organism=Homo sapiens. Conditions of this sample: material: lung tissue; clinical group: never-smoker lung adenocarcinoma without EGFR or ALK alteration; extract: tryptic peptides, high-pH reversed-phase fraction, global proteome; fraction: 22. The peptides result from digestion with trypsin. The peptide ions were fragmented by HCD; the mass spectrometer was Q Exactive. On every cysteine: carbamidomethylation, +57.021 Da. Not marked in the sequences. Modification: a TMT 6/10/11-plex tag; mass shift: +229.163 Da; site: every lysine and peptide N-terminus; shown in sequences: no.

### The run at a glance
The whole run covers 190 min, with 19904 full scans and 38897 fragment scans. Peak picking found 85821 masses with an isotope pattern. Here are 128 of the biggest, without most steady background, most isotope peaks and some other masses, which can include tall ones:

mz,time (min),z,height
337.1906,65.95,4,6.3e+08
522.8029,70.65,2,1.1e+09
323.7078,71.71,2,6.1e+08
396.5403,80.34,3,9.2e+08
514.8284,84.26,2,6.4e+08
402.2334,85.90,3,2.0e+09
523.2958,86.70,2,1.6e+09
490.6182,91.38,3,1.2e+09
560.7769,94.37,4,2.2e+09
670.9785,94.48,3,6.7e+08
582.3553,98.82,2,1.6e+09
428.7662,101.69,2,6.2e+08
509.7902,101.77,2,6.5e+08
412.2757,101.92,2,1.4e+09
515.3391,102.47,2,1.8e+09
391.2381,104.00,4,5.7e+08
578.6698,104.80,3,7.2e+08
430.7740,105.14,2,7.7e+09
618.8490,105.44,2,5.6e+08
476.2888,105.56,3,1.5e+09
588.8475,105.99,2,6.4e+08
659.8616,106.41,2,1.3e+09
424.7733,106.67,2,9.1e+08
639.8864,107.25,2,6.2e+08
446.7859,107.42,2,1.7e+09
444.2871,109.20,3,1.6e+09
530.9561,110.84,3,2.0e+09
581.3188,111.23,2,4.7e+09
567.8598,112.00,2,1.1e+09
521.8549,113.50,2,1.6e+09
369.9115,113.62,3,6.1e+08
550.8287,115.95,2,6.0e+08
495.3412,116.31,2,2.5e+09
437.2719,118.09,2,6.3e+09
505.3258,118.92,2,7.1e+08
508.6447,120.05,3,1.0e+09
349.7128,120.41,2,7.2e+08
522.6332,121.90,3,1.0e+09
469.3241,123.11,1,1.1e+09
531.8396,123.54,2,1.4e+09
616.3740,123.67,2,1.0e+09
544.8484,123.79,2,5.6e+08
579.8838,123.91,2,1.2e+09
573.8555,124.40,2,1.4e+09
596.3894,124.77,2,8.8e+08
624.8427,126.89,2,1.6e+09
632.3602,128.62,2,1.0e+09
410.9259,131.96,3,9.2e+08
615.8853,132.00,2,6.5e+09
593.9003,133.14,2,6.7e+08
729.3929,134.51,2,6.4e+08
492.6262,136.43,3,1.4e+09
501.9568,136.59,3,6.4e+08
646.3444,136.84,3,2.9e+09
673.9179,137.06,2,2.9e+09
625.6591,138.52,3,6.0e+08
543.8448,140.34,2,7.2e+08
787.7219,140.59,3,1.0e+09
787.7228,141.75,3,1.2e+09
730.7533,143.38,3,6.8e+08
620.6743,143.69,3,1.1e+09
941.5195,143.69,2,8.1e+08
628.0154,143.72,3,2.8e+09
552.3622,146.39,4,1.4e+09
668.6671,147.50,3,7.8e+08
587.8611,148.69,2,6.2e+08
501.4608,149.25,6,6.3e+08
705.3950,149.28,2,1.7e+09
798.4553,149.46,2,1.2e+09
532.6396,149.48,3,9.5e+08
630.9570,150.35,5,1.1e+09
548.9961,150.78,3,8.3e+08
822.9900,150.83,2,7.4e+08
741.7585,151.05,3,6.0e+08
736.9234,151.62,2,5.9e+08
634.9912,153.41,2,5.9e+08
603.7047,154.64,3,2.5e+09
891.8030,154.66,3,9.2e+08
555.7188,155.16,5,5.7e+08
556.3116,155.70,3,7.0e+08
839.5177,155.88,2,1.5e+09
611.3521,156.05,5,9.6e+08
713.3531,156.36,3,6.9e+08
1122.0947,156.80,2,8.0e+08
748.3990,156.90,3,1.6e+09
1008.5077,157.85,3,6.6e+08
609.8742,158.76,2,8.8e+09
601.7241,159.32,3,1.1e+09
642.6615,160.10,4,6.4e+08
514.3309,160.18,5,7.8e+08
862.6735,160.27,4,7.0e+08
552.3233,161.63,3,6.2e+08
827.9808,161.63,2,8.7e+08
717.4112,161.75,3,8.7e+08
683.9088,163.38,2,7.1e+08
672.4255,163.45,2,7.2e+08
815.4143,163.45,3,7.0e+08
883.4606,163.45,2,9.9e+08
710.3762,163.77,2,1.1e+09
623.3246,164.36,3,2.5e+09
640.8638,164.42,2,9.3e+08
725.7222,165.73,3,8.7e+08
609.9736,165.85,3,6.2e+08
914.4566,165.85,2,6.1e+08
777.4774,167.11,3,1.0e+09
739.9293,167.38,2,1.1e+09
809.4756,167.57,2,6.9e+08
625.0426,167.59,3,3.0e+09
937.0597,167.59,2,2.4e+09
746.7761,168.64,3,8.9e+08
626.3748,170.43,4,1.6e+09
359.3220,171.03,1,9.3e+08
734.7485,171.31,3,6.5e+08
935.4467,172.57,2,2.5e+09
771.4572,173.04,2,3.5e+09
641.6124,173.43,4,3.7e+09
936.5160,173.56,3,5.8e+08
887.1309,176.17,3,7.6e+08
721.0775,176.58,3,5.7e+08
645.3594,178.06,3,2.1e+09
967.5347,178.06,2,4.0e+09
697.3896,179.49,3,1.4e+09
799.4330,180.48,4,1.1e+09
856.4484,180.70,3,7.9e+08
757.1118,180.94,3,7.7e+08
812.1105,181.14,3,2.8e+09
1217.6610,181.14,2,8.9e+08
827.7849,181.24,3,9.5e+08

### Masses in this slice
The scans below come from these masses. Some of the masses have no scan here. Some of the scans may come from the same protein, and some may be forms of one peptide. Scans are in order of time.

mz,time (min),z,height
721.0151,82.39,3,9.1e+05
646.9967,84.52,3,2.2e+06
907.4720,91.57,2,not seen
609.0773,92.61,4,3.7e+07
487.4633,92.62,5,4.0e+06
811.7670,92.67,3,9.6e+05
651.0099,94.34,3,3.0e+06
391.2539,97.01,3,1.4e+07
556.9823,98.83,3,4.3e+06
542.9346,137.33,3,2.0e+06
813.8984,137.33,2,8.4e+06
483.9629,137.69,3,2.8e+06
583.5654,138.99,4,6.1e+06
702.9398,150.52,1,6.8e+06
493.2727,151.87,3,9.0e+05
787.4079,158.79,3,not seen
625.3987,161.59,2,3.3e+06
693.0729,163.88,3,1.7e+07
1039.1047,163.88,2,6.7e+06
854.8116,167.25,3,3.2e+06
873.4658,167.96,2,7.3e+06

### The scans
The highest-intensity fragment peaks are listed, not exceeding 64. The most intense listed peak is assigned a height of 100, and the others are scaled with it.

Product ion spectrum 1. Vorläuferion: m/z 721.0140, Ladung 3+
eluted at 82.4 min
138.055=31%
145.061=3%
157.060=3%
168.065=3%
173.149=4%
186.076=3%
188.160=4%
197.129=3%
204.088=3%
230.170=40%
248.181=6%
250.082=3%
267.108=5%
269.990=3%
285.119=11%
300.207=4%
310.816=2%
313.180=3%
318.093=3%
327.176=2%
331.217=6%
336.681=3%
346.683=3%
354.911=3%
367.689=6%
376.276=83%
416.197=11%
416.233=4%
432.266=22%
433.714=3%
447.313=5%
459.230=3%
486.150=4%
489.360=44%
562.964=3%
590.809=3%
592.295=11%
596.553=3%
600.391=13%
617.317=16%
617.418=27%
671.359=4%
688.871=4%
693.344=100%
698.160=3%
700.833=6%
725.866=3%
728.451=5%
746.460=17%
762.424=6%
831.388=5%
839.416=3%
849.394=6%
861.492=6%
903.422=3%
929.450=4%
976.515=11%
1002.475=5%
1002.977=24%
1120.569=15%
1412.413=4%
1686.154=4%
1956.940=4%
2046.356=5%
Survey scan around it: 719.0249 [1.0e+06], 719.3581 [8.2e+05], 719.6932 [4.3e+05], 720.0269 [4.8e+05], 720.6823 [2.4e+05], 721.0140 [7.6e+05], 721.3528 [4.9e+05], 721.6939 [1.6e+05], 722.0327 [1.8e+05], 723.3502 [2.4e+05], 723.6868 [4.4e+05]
Ions assigned:
- 376.276: y1+ +K
- 489.360: y2+ +I
- 617.418: y3+ +Q
- 746.460: y4+ +E
- 861.492: y5+ +D
- 976.515: y6+ +D
- 1120.569: y8+ +GS
- 331.217: b1+ +T
- 432.266: b2+ +T
- 592.295: b3+ +C
- 600.391: y3-NH3+
- 728.451: y4-H2O+
- 849.394: b6-CH4SO+
- 318.093: internal-SDD
- 230.170: intact tag
Putative IDs: {"TTCM(ox)SSQGSDDEQIK": "90%"}

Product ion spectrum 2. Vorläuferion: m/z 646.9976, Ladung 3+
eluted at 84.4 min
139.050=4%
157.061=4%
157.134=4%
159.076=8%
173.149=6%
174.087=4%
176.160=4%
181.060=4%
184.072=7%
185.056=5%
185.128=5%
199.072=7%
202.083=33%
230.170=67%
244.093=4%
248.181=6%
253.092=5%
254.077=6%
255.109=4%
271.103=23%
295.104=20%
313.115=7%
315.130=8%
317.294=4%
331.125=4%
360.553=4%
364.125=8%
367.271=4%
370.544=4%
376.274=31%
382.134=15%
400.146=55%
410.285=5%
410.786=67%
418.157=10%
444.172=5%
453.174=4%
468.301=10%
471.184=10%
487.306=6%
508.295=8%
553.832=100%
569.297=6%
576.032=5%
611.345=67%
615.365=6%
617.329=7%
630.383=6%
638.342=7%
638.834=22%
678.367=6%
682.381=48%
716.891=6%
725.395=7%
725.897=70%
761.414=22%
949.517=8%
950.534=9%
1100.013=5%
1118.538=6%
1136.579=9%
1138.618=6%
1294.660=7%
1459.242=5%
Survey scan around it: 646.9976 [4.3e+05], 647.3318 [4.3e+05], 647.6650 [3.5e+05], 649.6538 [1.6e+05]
Ions assigned: nothing assigned
Putative IDs: unknown

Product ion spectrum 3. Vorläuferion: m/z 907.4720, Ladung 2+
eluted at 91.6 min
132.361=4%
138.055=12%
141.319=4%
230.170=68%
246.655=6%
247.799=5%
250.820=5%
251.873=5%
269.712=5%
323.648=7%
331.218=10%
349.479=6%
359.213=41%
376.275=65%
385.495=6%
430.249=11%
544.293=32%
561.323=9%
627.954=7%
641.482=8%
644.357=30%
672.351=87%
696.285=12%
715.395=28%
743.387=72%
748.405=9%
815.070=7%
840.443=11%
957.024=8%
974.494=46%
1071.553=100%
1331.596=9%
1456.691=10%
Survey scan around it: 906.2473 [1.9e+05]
Ions assigned:
- 376.275: y1+ +K
- 748.405: y4+ +EQD
- 974.494: y6+ +PE
- 1071.553: y7+ +P
- 359.213: b1+ +E
- 430.249: b2+ +A
- 544.293: b3+ +N
- 672.351: b4+ +Q
- 743.387: b5+ +A
- 840.443: b6+ +P
- 331.218: a1+
- 644.357: a4+
- 715.395: a5+
- 696.285: internal-PPEEQD
- 230.170: intact tag
Putative IDs: {"EANQAPPEEQDK": "99%"}

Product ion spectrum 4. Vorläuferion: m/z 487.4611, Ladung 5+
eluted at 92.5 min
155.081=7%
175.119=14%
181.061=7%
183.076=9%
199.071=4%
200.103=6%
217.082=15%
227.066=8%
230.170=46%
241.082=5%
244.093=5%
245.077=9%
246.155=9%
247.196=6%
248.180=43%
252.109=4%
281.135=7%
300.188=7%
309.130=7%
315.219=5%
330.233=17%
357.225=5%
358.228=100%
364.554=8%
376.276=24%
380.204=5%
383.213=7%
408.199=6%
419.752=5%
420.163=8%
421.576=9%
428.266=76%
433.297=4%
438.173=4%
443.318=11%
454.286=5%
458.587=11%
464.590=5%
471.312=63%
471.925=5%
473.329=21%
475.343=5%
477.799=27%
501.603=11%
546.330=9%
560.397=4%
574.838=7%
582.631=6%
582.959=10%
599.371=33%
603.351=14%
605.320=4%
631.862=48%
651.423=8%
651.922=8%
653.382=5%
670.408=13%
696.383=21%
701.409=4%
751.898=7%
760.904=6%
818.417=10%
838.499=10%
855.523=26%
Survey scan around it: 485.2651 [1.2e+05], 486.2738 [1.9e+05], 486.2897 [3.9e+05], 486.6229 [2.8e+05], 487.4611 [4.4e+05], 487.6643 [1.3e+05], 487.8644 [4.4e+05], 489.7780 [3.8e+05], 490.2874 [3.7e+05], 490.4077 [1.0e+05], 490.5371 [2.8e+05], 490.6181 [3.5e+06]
Ions assigned:
- 376.276: y1+ +K
- 473.329: y2+ +P
- 315.219: y3++ +R
- 855.523: y5+ +PE
- 428.266: y5++
- 477.799: y6++ +V
- 546.330: y7++ +H
- 364.554: y7+++
- 574.838: y8++ +G
- 603.351: y9++ +G
- 631.862: y10++ +G
- 421.576: y10+++
- 696.383: y11++ +E
- 464.590: y11+++
- 760.904: y12++ +E
- 818.417: y13++ +D
- 358.228: b1+ +Q
- 471.312: b2+ +L
- 599.371: b3+ +Q
- 670.408: b4+ +A
- 838.499: y5-NH3+
- 419.752: y5-NH3++
- 751.898: y12-H2O++
- 454.286: b2-NH3+
- 653.382: b4-NH3+
- 330.233: a1+
- 443.318: a2+
- 200.103: internal-QA
- 217.082: internal-DE-CO
- 227.066: internal-DE-H2O
- 244.093: internal-QD
- 245.077: internal-DE
- 252.109: internal-GGH
- 309.130: internal-GGGH
- 230.170: intact tag
Putative IDs: {"QLQAQDEEGGGHVPERPK": "99%"}

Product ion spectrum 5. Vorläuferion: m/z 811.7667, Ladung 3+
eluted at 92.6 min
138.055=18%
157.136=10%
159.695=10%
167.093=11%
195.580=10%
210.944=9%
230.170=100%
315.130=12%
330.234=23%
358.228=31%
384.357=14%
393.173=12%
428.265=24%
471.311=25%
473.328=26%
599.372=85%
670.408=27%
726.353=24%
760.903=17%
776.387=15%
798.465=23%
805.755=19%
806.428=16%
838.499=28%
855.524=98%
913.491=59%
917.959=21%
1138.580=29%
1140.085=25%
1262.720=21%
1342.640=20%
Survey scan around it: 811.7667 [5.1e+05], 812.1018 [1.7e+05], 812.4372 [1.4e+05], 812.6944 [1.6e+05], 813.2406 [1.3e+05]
Same neutral mass as scan 4, at another charge and at about the same time. Recurring here: that scan's b1+, b2+, b3+, b4+, y2+, y5+, y5++ and y12++.
Ions assigned:
- 473.328: y2+ +PK
- 855.524: y5+ +PER
- 428.265: y5++
- 1262.720: y10+
- 760.903: y12++ +EE
- 917.959: y15++ +AQD
- 358.228: b1+ +Q
- 471.311: b2+ +L
- 599.372: b3+ +Q
- 670.408: b4+ +A
- 798.465: b5+ +Q
- 913.491: b6+ +D
- 1342.640: b11+
- 838.499: y5-NH3+
- 330.234: a1+
- 315.130: internal-AQD
- 230.170: intact tag
Putative IDs: {"QLQAQDEEGGGHVPERPK": "99%"}

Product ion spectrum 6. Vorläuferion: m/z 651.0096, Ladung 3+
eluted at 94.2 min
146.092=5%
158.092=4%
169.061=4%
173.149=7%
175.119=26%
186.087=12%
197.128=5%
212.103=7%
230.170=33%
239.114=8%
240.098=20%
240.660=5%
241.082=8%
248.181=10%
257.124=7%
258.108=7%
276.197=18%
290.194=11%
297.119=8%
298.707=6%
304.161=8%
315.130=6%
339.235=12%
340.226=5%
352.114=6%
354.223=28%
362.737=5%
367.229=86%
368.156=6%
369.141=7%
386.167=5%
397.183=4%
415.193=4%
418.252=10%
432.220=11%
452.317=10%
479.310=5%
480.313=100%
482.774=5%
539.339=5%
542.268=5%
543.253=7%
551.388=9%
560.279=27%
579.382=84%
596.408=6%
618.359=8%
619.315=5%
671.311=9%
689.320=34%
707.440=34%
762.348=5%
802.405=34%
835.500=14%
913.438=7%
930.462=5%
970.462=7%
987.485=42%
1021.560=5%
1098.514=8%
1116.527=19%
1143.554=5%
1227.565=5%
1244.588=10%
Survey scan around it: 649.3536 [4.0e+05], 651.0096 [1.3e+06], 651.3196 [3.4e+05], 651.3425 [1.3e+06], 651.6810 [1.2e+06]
Ions assigned:
- 175.119: y1+ +R
- 304.161: y2+ +E
- 432.220: y3+ +Q
- 560.279: y4+ +Q
- 689.320: y5+ +E
- 802.405: y6+ +L
- 930.462: y7+ +Q
- 987.485: y8+ +G
- 1116.527: y9+ +E
- 1244.588: y10+ +Q
- 367.229: b1+ +H
- 480.313: b2+ +L
- 240.660: b2++
- 579.382: b3+ +V
- 290.194: b3++
- 707.440: b4+ +Q
- 354.223: b4++
- 835.500: b5+ +Q
- 418.252: b5++
- 482.774: b6++ +E
- 1021.560: b7+ +G
- 158.092: y1-NH3+
- 415.193: y3-NH3+
- 542.268: y4-H2O+
- 543.253: y4-NH3+
- 671.311: y5-H2O+
- 913.438: y7-NH3+
- 970.462: y8-NH3+
- 1098.514: y9-H2O+
- 1227.565: y10-NH3+
- 339.235: a1+
- 452.317: a2+
- 551.388: a3+
- 186.087: internal-GQ
- 240.098: internal-QE-H2O
- 257.124: internal-QQ
- 258.108: internal-QE
- 297.119: internal-QEG-H2O
- 315.130: internal-QEG
- 368.156: internal-QQE-H2O
- 386.167: internal-QQE
- 230.170: intact tag
Putative IDs: {"HLVQQEGQLEQQER": "99%"}

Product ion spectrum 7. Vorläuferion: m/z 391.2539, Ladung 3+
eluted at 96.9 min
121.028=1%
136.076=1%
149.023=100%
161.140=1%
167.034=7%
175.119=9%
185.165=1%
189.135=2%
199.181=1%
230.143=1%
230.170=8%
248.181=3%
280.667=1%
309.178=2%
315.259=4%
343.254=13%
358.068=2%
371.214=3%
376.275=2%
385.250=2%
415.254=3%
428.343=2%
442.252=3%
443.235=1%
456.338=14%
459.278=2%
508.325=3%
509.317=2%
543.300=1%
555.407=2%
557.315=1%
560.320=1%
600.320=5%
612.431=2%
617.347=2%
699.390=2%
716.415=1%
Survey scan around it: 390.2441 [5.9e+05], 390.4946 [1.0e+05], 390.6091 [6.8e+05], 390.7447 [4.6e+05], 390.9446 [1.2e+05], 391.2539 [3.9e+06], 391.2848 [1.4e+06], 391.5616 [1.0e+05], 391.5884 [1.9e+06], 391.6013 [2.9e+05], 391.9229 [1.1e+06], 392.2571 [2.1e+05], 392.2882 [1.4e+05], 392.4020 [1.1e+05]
Ions assigned:
- 175.119: y1+ +R
- 459.278: y4+ +AGR
- 230.143: y4++
- 280.667: y5++ +T
- 617.347: y6+ +G
- 309.178: y6++
- 716.415: y7+ +V
- 415.254: y8++ +I
- 343.254: b1+ +L
- 456.338: b2+ +I
- 555.407: b3+ +V
- 612.431: b4+ +G
- 371.214: y3-NH3+
- 442.252: y4-NH3+
- 543.300: y5-NH3+
- 600.320: y6-NH3+
- 699.390: y7-NH3+
- 315.259: a1+
- 428.343: a2+
- 385.250: precursor-H2O+++
- 230.170: intact tag
Putative IDs: {"LIVGTAGRR": "99%"}

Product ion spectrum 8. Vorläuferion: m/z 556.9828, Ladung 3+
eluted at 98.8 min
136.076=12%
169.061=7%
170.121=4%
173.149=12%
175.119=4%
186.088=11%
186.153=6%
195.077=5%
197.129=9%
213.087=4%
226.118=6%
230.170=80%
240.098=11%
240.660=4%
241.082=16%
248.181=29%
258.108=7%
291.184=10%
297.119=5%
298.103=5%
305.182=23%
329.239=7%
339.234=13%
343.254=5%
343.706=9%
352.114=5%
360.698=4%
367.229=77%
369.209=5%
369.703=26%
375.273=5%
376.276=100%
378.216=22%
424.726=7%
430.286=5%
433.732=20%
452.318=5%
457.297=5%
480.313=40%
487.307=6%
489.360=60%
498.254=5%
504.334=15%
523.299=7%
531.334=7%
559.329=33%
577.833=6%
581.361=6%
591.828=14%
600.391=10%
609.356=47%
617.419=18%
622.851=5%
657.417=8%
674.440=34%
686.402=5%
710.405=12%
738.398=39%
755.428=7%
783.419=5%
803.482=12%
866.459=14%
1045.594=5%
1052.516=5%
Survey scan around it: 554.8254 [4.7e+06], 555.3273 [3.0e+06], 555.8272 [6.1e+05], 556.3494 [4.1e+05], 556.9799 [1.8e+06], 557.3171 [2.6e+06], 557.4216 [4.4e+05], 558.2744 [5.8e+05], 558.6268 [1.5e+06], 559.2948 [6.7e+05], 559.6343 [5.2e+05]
Ions assigned:
- 376.276: y1+ +K
- 489.360: y2+ +L
- 617.419: y3+ +Q
- 674.440: y4+ +G
- 803.482: y5+ +E
- 367.229: b1+ +H
- 480.313: b2+ +L
- 240.660: b2++
- 609.356: b3+ +E
- 305.182: b3++
- 738.398: b4+ +E
- 369.703: b4++
- 866.459: b5+ +Q
- 433.732: b5++
- 498.254: b6++ +E
- 1052.516: b7+ +G
- 600.391: y3-NH3+
- 657.417: y4-NH3+
- 360.698: b4-H2O++
- 424.726: b5-H2O++
- 339.234: a1+
- 452.318: a2+
- 581.361: a3+
- 710.405: a4+
- 186.088: internal-GQ
- 240.098: internal-EQ-H2O
- 258.108: internal-EQ
- 230.170: intact tag
Putative IDs: {"HLEEQEGQLK": "99%"}

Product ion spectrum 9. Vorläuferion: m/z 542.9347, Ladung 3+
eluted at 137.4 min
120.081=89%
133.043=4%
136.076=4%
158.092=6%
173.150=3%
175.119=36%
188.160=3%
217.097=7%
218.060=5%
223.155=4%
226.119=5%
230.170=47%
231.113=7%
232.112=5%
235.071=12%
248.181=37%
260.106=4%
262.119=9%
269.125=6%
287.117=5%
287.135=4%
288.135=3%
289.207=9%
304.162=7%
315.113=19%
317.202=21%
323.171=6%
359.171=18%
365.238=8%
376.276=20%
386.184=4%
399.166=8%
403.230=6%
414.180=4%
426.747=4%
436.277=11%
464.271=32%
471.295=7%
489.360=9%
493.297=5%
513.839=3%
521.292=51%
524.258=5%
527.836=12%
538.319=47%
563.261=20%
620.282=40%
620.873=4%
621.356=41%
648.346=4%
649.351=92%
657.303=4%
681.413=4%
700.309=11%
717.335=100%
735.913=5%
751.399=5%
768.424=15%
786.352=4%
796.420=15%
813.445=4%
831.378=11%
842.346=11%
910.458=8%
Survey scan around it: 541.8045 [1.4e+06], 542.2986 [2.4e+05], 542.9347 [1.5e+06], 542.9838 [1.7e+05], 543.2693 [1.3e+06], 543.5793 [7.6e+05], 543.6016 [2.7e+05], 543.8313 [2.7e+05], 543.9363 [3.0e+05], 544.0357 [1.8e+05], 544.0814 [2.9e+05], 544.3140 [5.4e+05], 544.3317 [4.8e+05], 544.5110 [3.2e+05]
Ions assigned:
- 175.119: y1+ +R
- 304.162: y2+ +E
- 403.230: y3+ +V
- 563.261: y4+ +C
- 620.282: y5+ +G
- 717.335: y6+ +P
- 359.171: y6++
- 831.378: y7+ +N
- 317.202: b1+ +S
- 464.271: b2+ +F
- 521.292: b3+ +G
- 649.351: b4+ +Q
- 796.420: b5+ +F
- 910.458: b6+ +N
- 158.092: y1-NH3+
- 287.135: y2-NH3+
- 700.309: y6-NH3+
- 289.207: a1+
- 436.277: a2+
- 493.297: a3+
- 621.356: a4+
- 768.424: a5+
- 218.060: internal-GC
- 232.112: internal-CV-CO
- 260.106: internal-CV
- 262.119: internal-FN
- 269.125: internal-NPG
- 315.113: internal-PGC
- 414.180: internal-PGCV
- 120.081: F immonium
- 133.043: C(cam) immonium
- 230.170: intact tag
Putative IDs: {"SFGQFNPGCVER": "99%"}

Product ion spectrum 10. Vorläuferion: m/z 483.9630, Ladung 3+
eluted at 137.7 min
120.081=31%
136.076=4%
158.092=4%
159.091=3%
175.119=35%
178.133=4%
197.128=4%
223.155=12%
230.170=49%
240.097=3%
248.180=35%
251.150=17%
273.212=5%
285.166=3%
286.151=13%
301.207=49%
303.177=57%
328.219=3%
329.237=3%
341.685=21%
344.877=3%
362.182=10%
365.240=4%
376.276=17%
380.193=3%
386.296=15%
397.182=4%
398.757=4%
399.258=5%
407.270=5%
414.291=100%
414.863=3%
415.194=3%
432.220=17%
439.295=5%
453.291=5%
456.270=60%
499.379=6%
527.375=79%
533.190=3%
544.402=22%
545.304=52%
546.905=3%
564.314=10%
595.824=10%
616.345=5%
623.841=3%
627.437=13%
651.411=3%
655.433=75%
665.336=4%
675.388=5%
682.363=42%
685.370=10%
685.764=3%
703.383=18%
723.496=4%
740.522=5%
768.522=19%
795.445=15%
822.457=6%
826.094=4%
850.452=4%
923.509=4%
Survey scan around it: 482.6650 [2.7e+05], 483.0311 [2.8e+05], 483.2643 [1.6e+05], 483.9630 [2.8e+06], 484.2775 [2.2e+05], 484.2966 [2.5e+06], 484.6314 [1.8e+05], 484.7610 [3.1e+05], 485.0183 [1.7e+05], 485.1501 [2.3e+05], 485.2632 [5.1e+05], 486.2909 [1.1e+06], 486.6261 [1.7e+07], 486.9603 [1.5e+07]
Ions assigned:
- 175.119: y1+ +R
- 303.177: y2+ +Q
- 432.220: y3+ +E
- 545.304: y4+ +L
- 682.363: y5+ +H
- 341.685: y5++
- 795.445: y6+ +L
- 923.509: y7+ +Q
- 301.207: b1+ +A
- 414.291: b2+ +L
- 527.375: b3+ +L
- 655.433: b4+ +Q
- 768.522: b5+ +L
- 453.291: b6++ +H
- 158.092: y1-NH3+
- 285.166: y2-H2O+
- 286.151: y2-NH3+
- 415.194: y3-NH3+
- 665.336: y5-NH3+
- 273.212: a1+
- 386.296: a2+
- 499.379: a3+
- 627.437: a4+
- 740.522: a5+
- 223.155: internal-LH-CO
- 251.150: internal-LH
- 362.182: internal-HLE-H2O
- 380.193: internal-HLE
- 230.170: intact tag
Putative IDs: {"ALLQLHLEQR": "99%"}

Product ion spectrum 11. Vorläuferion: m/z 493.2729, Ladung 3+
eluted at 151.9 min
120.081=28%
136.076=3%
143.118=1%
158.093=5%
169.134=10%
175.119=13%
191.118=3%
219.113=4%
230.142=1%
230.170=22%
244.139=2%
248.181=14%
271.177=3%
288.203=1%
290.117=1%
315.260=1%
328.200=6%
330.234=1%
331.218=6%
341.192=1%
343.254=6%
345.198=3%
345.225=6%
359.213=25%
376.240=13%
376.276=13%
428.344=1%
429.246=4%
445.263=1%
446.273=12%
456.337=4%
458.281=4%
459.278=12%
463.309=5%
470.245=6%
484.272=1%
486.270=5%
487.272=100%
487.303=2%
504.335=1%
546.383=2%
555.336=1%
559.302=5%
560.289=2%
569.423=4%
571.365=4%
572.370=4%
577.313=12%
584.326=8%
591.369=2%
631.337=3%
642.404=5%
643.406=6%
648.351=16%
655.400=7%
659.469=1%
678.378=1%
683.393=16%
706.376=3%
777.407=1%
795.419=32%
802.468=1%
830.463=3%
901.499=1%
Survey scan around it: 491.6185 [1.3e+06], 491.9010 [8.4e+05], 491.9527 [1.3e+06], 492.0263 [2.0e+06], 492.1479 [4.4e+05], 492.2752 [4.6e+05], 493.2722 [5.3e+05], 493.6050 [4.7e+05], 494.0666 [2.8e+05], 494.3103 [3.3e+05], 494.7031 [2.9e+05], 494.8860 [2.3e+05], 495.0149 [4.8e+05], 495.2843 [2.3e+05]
Ions assigned:
- 175.119: y1+ +R
- 288.203: y2+ +L
- 345.225: y3+ +G
- 446.273: y4+ +T
- 577.313: y5+ +M
- 648.351: y6+ +A
- 795.419: y7+ +F
- 359.213: b1+ +E
- 487.272: b2+ +Q
- 584.326: b3+ +P
- 683.393: b4+ +V
- 830.463: b5+ +F
- 901.499: b6+ +A
- 158.093: y1-NH3+
- 271.177: y2-NH3+
- 328.200: y3-NH3+
- 429.246: y4-NH3+
- 559.302: y5-H2O+
- 560.289: y5-NH3+
- 777.407: y7-H2O+
- 470.245: b2-NH3+
- 331.218: a1+
- 459.278: a2+
- 655.400: a4+
- 802.468: a5+
- 191.118: internal-FA-CO
- 219.113: internal-FA
- 290.117: internal-MTG
- 120.081: F immonium
- 230.170: intact tag
Putative IDs: {"EQPVFAMTGLR": "99%"}

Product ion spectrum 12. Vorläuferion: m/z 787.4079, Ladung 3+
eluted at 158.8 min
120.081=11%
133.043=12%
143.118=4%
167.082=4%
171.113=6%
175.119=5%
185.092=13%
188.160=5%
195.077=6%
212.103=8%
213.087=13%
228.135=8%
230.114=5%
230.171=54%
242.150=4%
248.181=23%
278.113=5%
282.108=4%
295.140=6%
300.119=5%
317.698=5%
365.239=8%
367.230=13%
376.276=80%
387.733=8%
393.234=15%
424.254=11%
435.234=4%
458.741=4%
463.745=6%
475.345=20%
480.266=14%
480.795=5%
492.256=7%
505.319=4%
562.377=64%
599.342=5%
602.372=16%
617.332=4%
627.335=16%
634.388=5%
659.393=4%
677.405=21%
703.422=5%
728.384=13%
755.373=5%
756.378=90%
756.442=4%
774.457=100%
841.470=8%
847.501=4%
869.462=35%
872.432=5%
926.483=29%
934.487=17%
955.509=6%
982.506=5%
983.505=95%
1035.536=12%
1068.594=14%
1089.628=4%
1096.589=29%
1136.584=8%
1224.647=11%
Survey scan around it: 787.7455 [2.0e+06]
Ions assigned:
- 376.276: y1+ +K
- 475.345: y2+ +V
- 562.377: y3+ +S
- 677.405: y4+ +D
- 774.457: y5+ +P
- 387.733: y5++
- 934.487: y6+ +C
- 1035.536: y7+ +T
- 1136.584: y8+ +T
- 393.234: b1+ +Y
- 480.266: b2+ +S
- 627.335: b3+ +F
- 756.378: b4+ +E
- 869.462: b5+ +I
- 926.483: b6+ +G
- 983.505: b7+ +G
- 1096.589: b8+ +L
- 1224.647: b9+ +Q
- 659.393: y4-H2O+
- 756.442: y5-H2O+
- 458.741: y6-H2O++
- 365.239: a1+
- 599.342: a3+
- 728.384: a4+
- 841.470: a5+
- 955.509: a7+
- 1068.594: a8+
- 143.118: internal-IG-CO
- 171.113: internal-IG
- 185.092: internal-PD-CO
- 212.103: internal-QT-H2O
- 213.087: internal-PD
- 228.135: internal-IGG
- 230.114: internal-QT
- 242.150: internal-LQ
- 282.108: internal-PDS-H2O
- 300.119: internal-PDS
- 120.081: F immonium
- 133.043: C(cam) immonium
- 230.171: intact tag
Putative IDs: {"YSFEIGGLQTTCPDSVK": "99%"}

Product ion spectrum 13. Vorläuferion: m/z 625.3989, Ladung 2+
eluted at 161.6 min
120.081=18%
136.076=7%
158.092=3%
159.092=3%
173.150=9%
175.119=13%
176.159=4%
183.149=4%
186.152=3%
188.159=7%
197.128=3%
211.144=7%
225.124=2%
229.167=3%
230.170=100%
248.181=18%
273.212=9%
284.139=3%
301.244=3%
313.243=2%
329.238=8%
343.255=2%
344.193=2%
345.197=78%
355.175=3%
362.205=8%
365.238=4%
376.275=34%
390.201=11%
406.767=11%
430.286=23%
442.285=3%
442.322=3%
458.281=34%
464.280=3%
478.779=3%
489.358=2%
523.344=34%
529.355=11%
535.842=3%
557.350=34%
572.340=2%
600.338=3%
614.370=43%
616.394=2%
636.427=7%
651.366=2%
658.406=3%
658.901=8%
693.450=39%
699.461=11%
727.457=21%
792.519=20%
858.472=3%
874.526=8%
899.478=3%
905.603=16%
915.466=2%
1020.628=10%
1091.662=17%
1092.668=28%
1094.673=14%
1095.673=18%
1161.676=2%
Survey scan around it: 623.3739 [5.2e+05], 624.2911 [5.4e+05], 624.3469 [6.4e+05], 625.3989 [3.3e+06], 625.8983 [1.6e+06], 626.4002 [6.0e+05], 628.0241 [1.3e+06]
Ions assigned:
- 376.275: y1+ +K
- 523.344: y2+ +F
- 636.427: y3+ +I
- 693.450: y4+ +G
- 792.519: y5+ +V
- 905.603: y6+ +L
- 345.197: b1+ +D
- 458.281: b2+ +L
- 557.350: b3+ +V
- 614.370: b4+ +G
- 727.457: b5+ +I
- 874.526: b6+ +F
- 430.286: a2+
- 529.355: a3+
- 699.461: a5+
- 616.394: precursor-H2O++
- 120.081: F immonium
- 230.170: intact tag
Putative IDs: {"DLVGIFK": "99%"}

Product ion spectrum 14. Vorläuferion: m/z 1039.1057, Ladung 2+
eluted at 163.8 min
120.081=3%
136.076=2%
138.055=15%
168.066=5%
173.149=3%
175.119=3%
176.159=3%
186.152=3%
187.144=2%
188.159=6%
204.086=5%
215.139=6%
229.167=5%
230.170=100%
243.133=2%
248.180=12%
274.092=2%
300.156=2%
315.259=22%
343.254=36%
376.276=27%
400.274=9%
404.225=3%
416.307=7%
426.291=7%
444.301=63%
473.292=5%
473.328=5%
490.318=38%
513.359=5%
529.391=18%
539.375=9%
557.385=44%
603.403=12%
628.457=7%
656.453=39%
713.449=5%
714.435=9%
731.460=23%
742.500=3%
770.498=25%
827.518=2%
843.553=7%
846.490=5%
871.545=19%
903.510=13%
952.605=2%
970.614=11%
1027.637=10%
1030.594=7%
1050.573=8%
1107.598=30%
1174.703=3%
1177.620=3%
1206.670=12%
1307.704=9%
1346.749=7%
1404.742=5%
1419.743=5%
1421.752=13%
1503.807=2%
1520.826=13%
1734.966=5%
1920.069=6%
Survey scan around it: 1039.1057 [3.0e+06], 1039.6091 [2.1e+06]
Ions assigned:
- 376.276: y1+ +K
- 490.318: y2+ +N
- 603.403: y3+ +I
- 731.460: y4+ +Q
- 846.490: y5+ +D
- 903.510: y6+ +G
- 1050.573: y7+ +F
- 1107.598: y8+ +G
- 1206.670: y9+ +V
- 1307.704: y10+ +T
- 1421.752: y11+ +N
- 1520.826: y12+ +V
- 1734.966: y14+ +TI
- 343.254: b1+ +L
- 444.301: b2+ +T
- 557.385: b3+ +I
- 656.453: b4+ +V
- 770.498: b5+ +N
- 871.545: b6+ +T
- 970.614: b7+ +V
- 1027.637: b8+ +G
- 1174.703: b9+ +F
- 1346.749: b11+ +GD
- 473.292: y2-NH3+
- 713.449: y4-H2O+
- 714.435: y4-NH3+
- 1404.742: y11-NH3+
- 1503.807: y12-NH3+
- 426.291: b2-H2O+
- 539.375: b3-H2O+
- 952.605: b7-H2O+
- 315.259: a1+
- 416.307: a2+
- 529.391: a3+
- 628.457: a4+
- 742.500: a5+
- 843.553: a6+
- 1030.594: precursor-NH3++
- 187.144: internal-TI-CO
- 215.139: internal-TI
- 120.081: F immonium
- 230.170: intact tag
Putative IDs: {"LTIVNTVGFGDQINK": "99%"}

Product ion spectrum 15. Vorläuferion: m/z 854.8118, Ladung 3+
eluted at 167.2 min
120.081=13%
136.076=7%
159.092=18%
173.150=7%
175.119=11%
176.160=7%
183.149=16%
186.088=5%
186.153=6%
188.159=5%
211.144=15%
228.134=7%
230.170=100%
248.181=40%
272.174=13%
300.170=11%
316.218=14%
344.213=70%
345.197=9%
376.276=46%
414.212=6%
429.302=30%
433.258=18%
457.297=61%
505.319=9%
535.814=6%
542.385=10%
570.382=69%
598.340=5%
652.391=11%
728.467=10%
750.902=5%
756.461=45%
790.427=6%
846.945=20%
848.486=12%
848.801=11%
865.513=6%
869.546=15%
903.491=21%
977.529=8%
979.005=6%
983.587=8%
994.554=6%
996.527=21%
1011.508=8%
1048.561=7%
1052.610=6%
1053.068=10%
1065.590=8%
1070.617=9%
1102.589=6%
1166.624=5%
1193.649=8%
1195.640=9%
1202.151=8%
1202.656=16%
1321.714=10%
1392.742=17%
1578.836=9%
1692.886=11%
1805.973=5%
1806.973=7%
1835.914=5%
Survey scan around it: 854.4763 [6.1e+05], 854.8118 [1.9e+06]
Ions assigned:
- 376.276: y1+ +K
- 505.319: y2+ +E
- 652.391: y3+ +F
- 865.513: y5+ +GR
- 433.258: y5++
- 994.554: y6+ +E
- 1065.590: y7+ +A
- 1193.649: y8+ +Q
- 1321.714: y9+ +Q
- 1392.742: y10+ +A
- 1578.836: y12+ +SV
- 1692.886: y13+ +N
- 846.945: y13++
- 1805.973: y14+ +I
- 903.491: y14++
- 996.527: y15++ +W
- 1053.068: y16++ +L
- 344.213: b1+ +N
- 457.297: b2+ +L
- 570.382: b3+ +L
- 756.461: b4+ +W
- 869.546: b5+ +I
- 983.587: b6+ +N
- 1070.617: b7+ +S
- 977.529: y6-NH3+
- 1048.561: y7-NH3+
- 1052.610: b7-H2O+
- 316.218: a1+
- 429.302: a2+
- 542.385: a3+
- 728.467: a4+
- 848.801: precursor-NH3+++
- 228.134: internal-IN
- 272.174: internal-LW-CO
- 300.170: internal-LW
- 414.212: internal-WIN
- 120.081: F immonium
- 159.092: W immonium
- 230.170: intact tag
- 1806.973: y14+ 13C
Putative IDs: {"NLLWINSVAQQAEGRFEK selected as M+1": "99%"}

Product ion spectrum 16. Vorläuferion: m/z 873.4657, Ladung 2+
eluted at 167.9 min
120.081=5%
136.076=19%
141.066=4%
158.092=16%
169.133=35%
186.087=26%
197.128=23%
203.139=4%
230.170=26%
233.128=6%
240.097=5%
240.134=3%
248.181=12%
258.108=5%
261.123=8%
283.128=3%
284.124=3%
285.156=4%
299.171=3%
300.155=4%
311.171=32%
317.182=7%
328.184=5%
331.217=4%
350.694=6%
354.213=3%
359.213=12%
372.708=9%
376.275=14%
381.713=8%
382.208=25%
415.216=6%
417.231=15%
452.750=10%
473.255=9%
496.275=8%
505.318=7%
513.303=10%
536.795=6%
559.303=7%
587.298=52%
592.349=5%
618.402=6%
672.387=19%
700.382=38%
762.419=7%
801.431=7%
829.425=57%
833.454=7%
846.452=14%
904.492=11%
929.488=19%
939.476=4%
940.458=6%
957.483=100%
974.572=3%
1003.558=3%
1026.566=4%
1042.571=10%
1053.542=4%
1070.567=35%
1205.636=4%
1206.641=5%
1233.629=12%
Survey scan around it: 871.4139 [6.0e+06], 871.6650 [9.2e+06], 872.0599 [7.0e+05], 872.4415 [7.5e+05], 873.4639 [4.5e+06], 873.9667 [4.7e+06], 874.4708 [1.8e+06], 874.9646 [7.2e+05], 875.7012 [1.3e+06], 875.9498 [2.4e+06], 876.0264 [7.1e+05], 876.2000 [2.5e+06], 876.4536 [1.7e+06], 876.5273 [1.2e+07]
Ions assigned:
- 203.139: y2+ +AI
- 317.182: y3+ +N
- 513.303: y5+ +PV
- 359.213: b1+ +E
- 473.255: b2+ +N
- 587.298: b3+ +N
- 700.382: b4+ +I
- 829.425: b5+ +E
- 957.483: b6+ +Q
- 1070.567: b7+ +I
- 1233.629: b8+ +Y
- 299.171: y3-H2O+
- 300.155: y3-NH3+
- 496.275: y5-NH3+
- 939.476: b6-H2O+
- 940.458: b6-NH3+
- 1053.542: b7-NH3+
- 331.217: a1+
- 559.303: a3+
- 672.387: a4+
- 801.431: a5+
- 929.488: a6+
- 1042.571: a7+
- 1205.636: a8+
- 158.092: internal-NA-CO
- 169.133: internal-PV-CO
- 186.087: internal-NA
- 197.128: internal-PV
- 233.128: internal-YP-CO
- 240.097: internal-EQ-H2O
- 258.108: internal-EQ
- 261.123: internal-YP
- 285.156: internal-VNA
- 311.171: internal-PVN
- 382.208: internal-PVNA
- 136.076: Y immonium
- 230.170: intact tag
- 1206.641: a8+ 13C
Putative IDs: {"ENNIEQIYPVNAI": "99%"}

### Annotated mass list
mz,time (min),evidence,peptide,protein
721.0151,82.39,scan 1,TTCM(ox)SSQGSDDEQIK,SEPTIN10
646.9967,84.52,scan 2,unassigned,-
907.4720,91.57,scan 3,EANQAPPEEQDK,ST6GALNAC1
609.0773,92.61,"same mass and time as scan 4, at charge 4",QLQAQDEEGGGHVPERPK,LSP1
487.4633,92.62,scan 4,QLQAQDEEGGGHVPERPK,LSP1
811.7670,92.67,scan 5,QLQAQDEEGGGHVPERPK,LSP1
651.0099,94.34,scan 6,HLVQQEGQLEQQER,IVL
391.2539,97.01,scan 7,LIVGTAGRR,BUB3
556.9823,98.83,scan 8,HLEEQEGQLK,IVL
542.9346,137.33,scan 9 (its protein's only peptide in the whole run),SFGQFNPGCVER,RBM47 (rests on one peptide)
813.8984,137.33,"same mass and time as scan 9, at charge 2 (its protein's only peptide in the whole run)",SFGQFNPGCVER,RBM47 (rests on one peptide)
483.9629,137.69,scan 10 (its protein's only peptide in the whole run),ALLQLHLEQR,TUSC1 (rests on one peptide)
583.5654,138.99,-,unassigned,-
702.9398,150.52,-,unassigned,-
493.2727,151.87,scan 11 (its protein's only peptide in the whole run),EQPVFAMTGLR,AGK (rests on one peptide)
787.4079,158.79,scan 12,YSFEIGGLQTTCPDSVK,ST6GALNAC1
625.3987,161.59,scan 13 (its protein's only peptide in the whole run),DLVGIFK,WDSUB1 (rests on one peptide)
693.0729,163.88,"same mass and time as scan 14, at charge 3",LTIVNTVGFGDQINK,SEPTIN10
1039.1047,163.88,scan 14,LTIVNTVGFGDQINK,SEPTIN10
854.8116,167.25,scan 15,NLLWINSVAQQAEGRFEK selected as M+1,SMG1
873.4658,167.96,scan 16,ENNIEQIYPVNAI,BUB3

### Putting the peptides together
- Scans 1 and 14: 2 peptides of Septin-10 (SEPTIN10, Q9P0V9). These scans cover residues 20-34 and 121-135 of its 454 residues.
- Scans 3 and 12: 2 peptides of Alpha-N-acetylgalactosaminide alpha-2,6-sialyltransferase 1 (ST6GALNAC1, Q9NSC7). These scans cover residues 103-114 and 268-284 of its 600 residues.
- Scans 6 and 8: 2 peptides of Involucrin (IVL, P07476). These scans cover residues 405-418 and 432-441 of its 585 residues.
- Scans 7 and 16: 2 peptides of Mitotic checkpoint protein BUB3 (BUB3, O43684). These scans cover residues 150-158 and 228-240 of its 328 residues.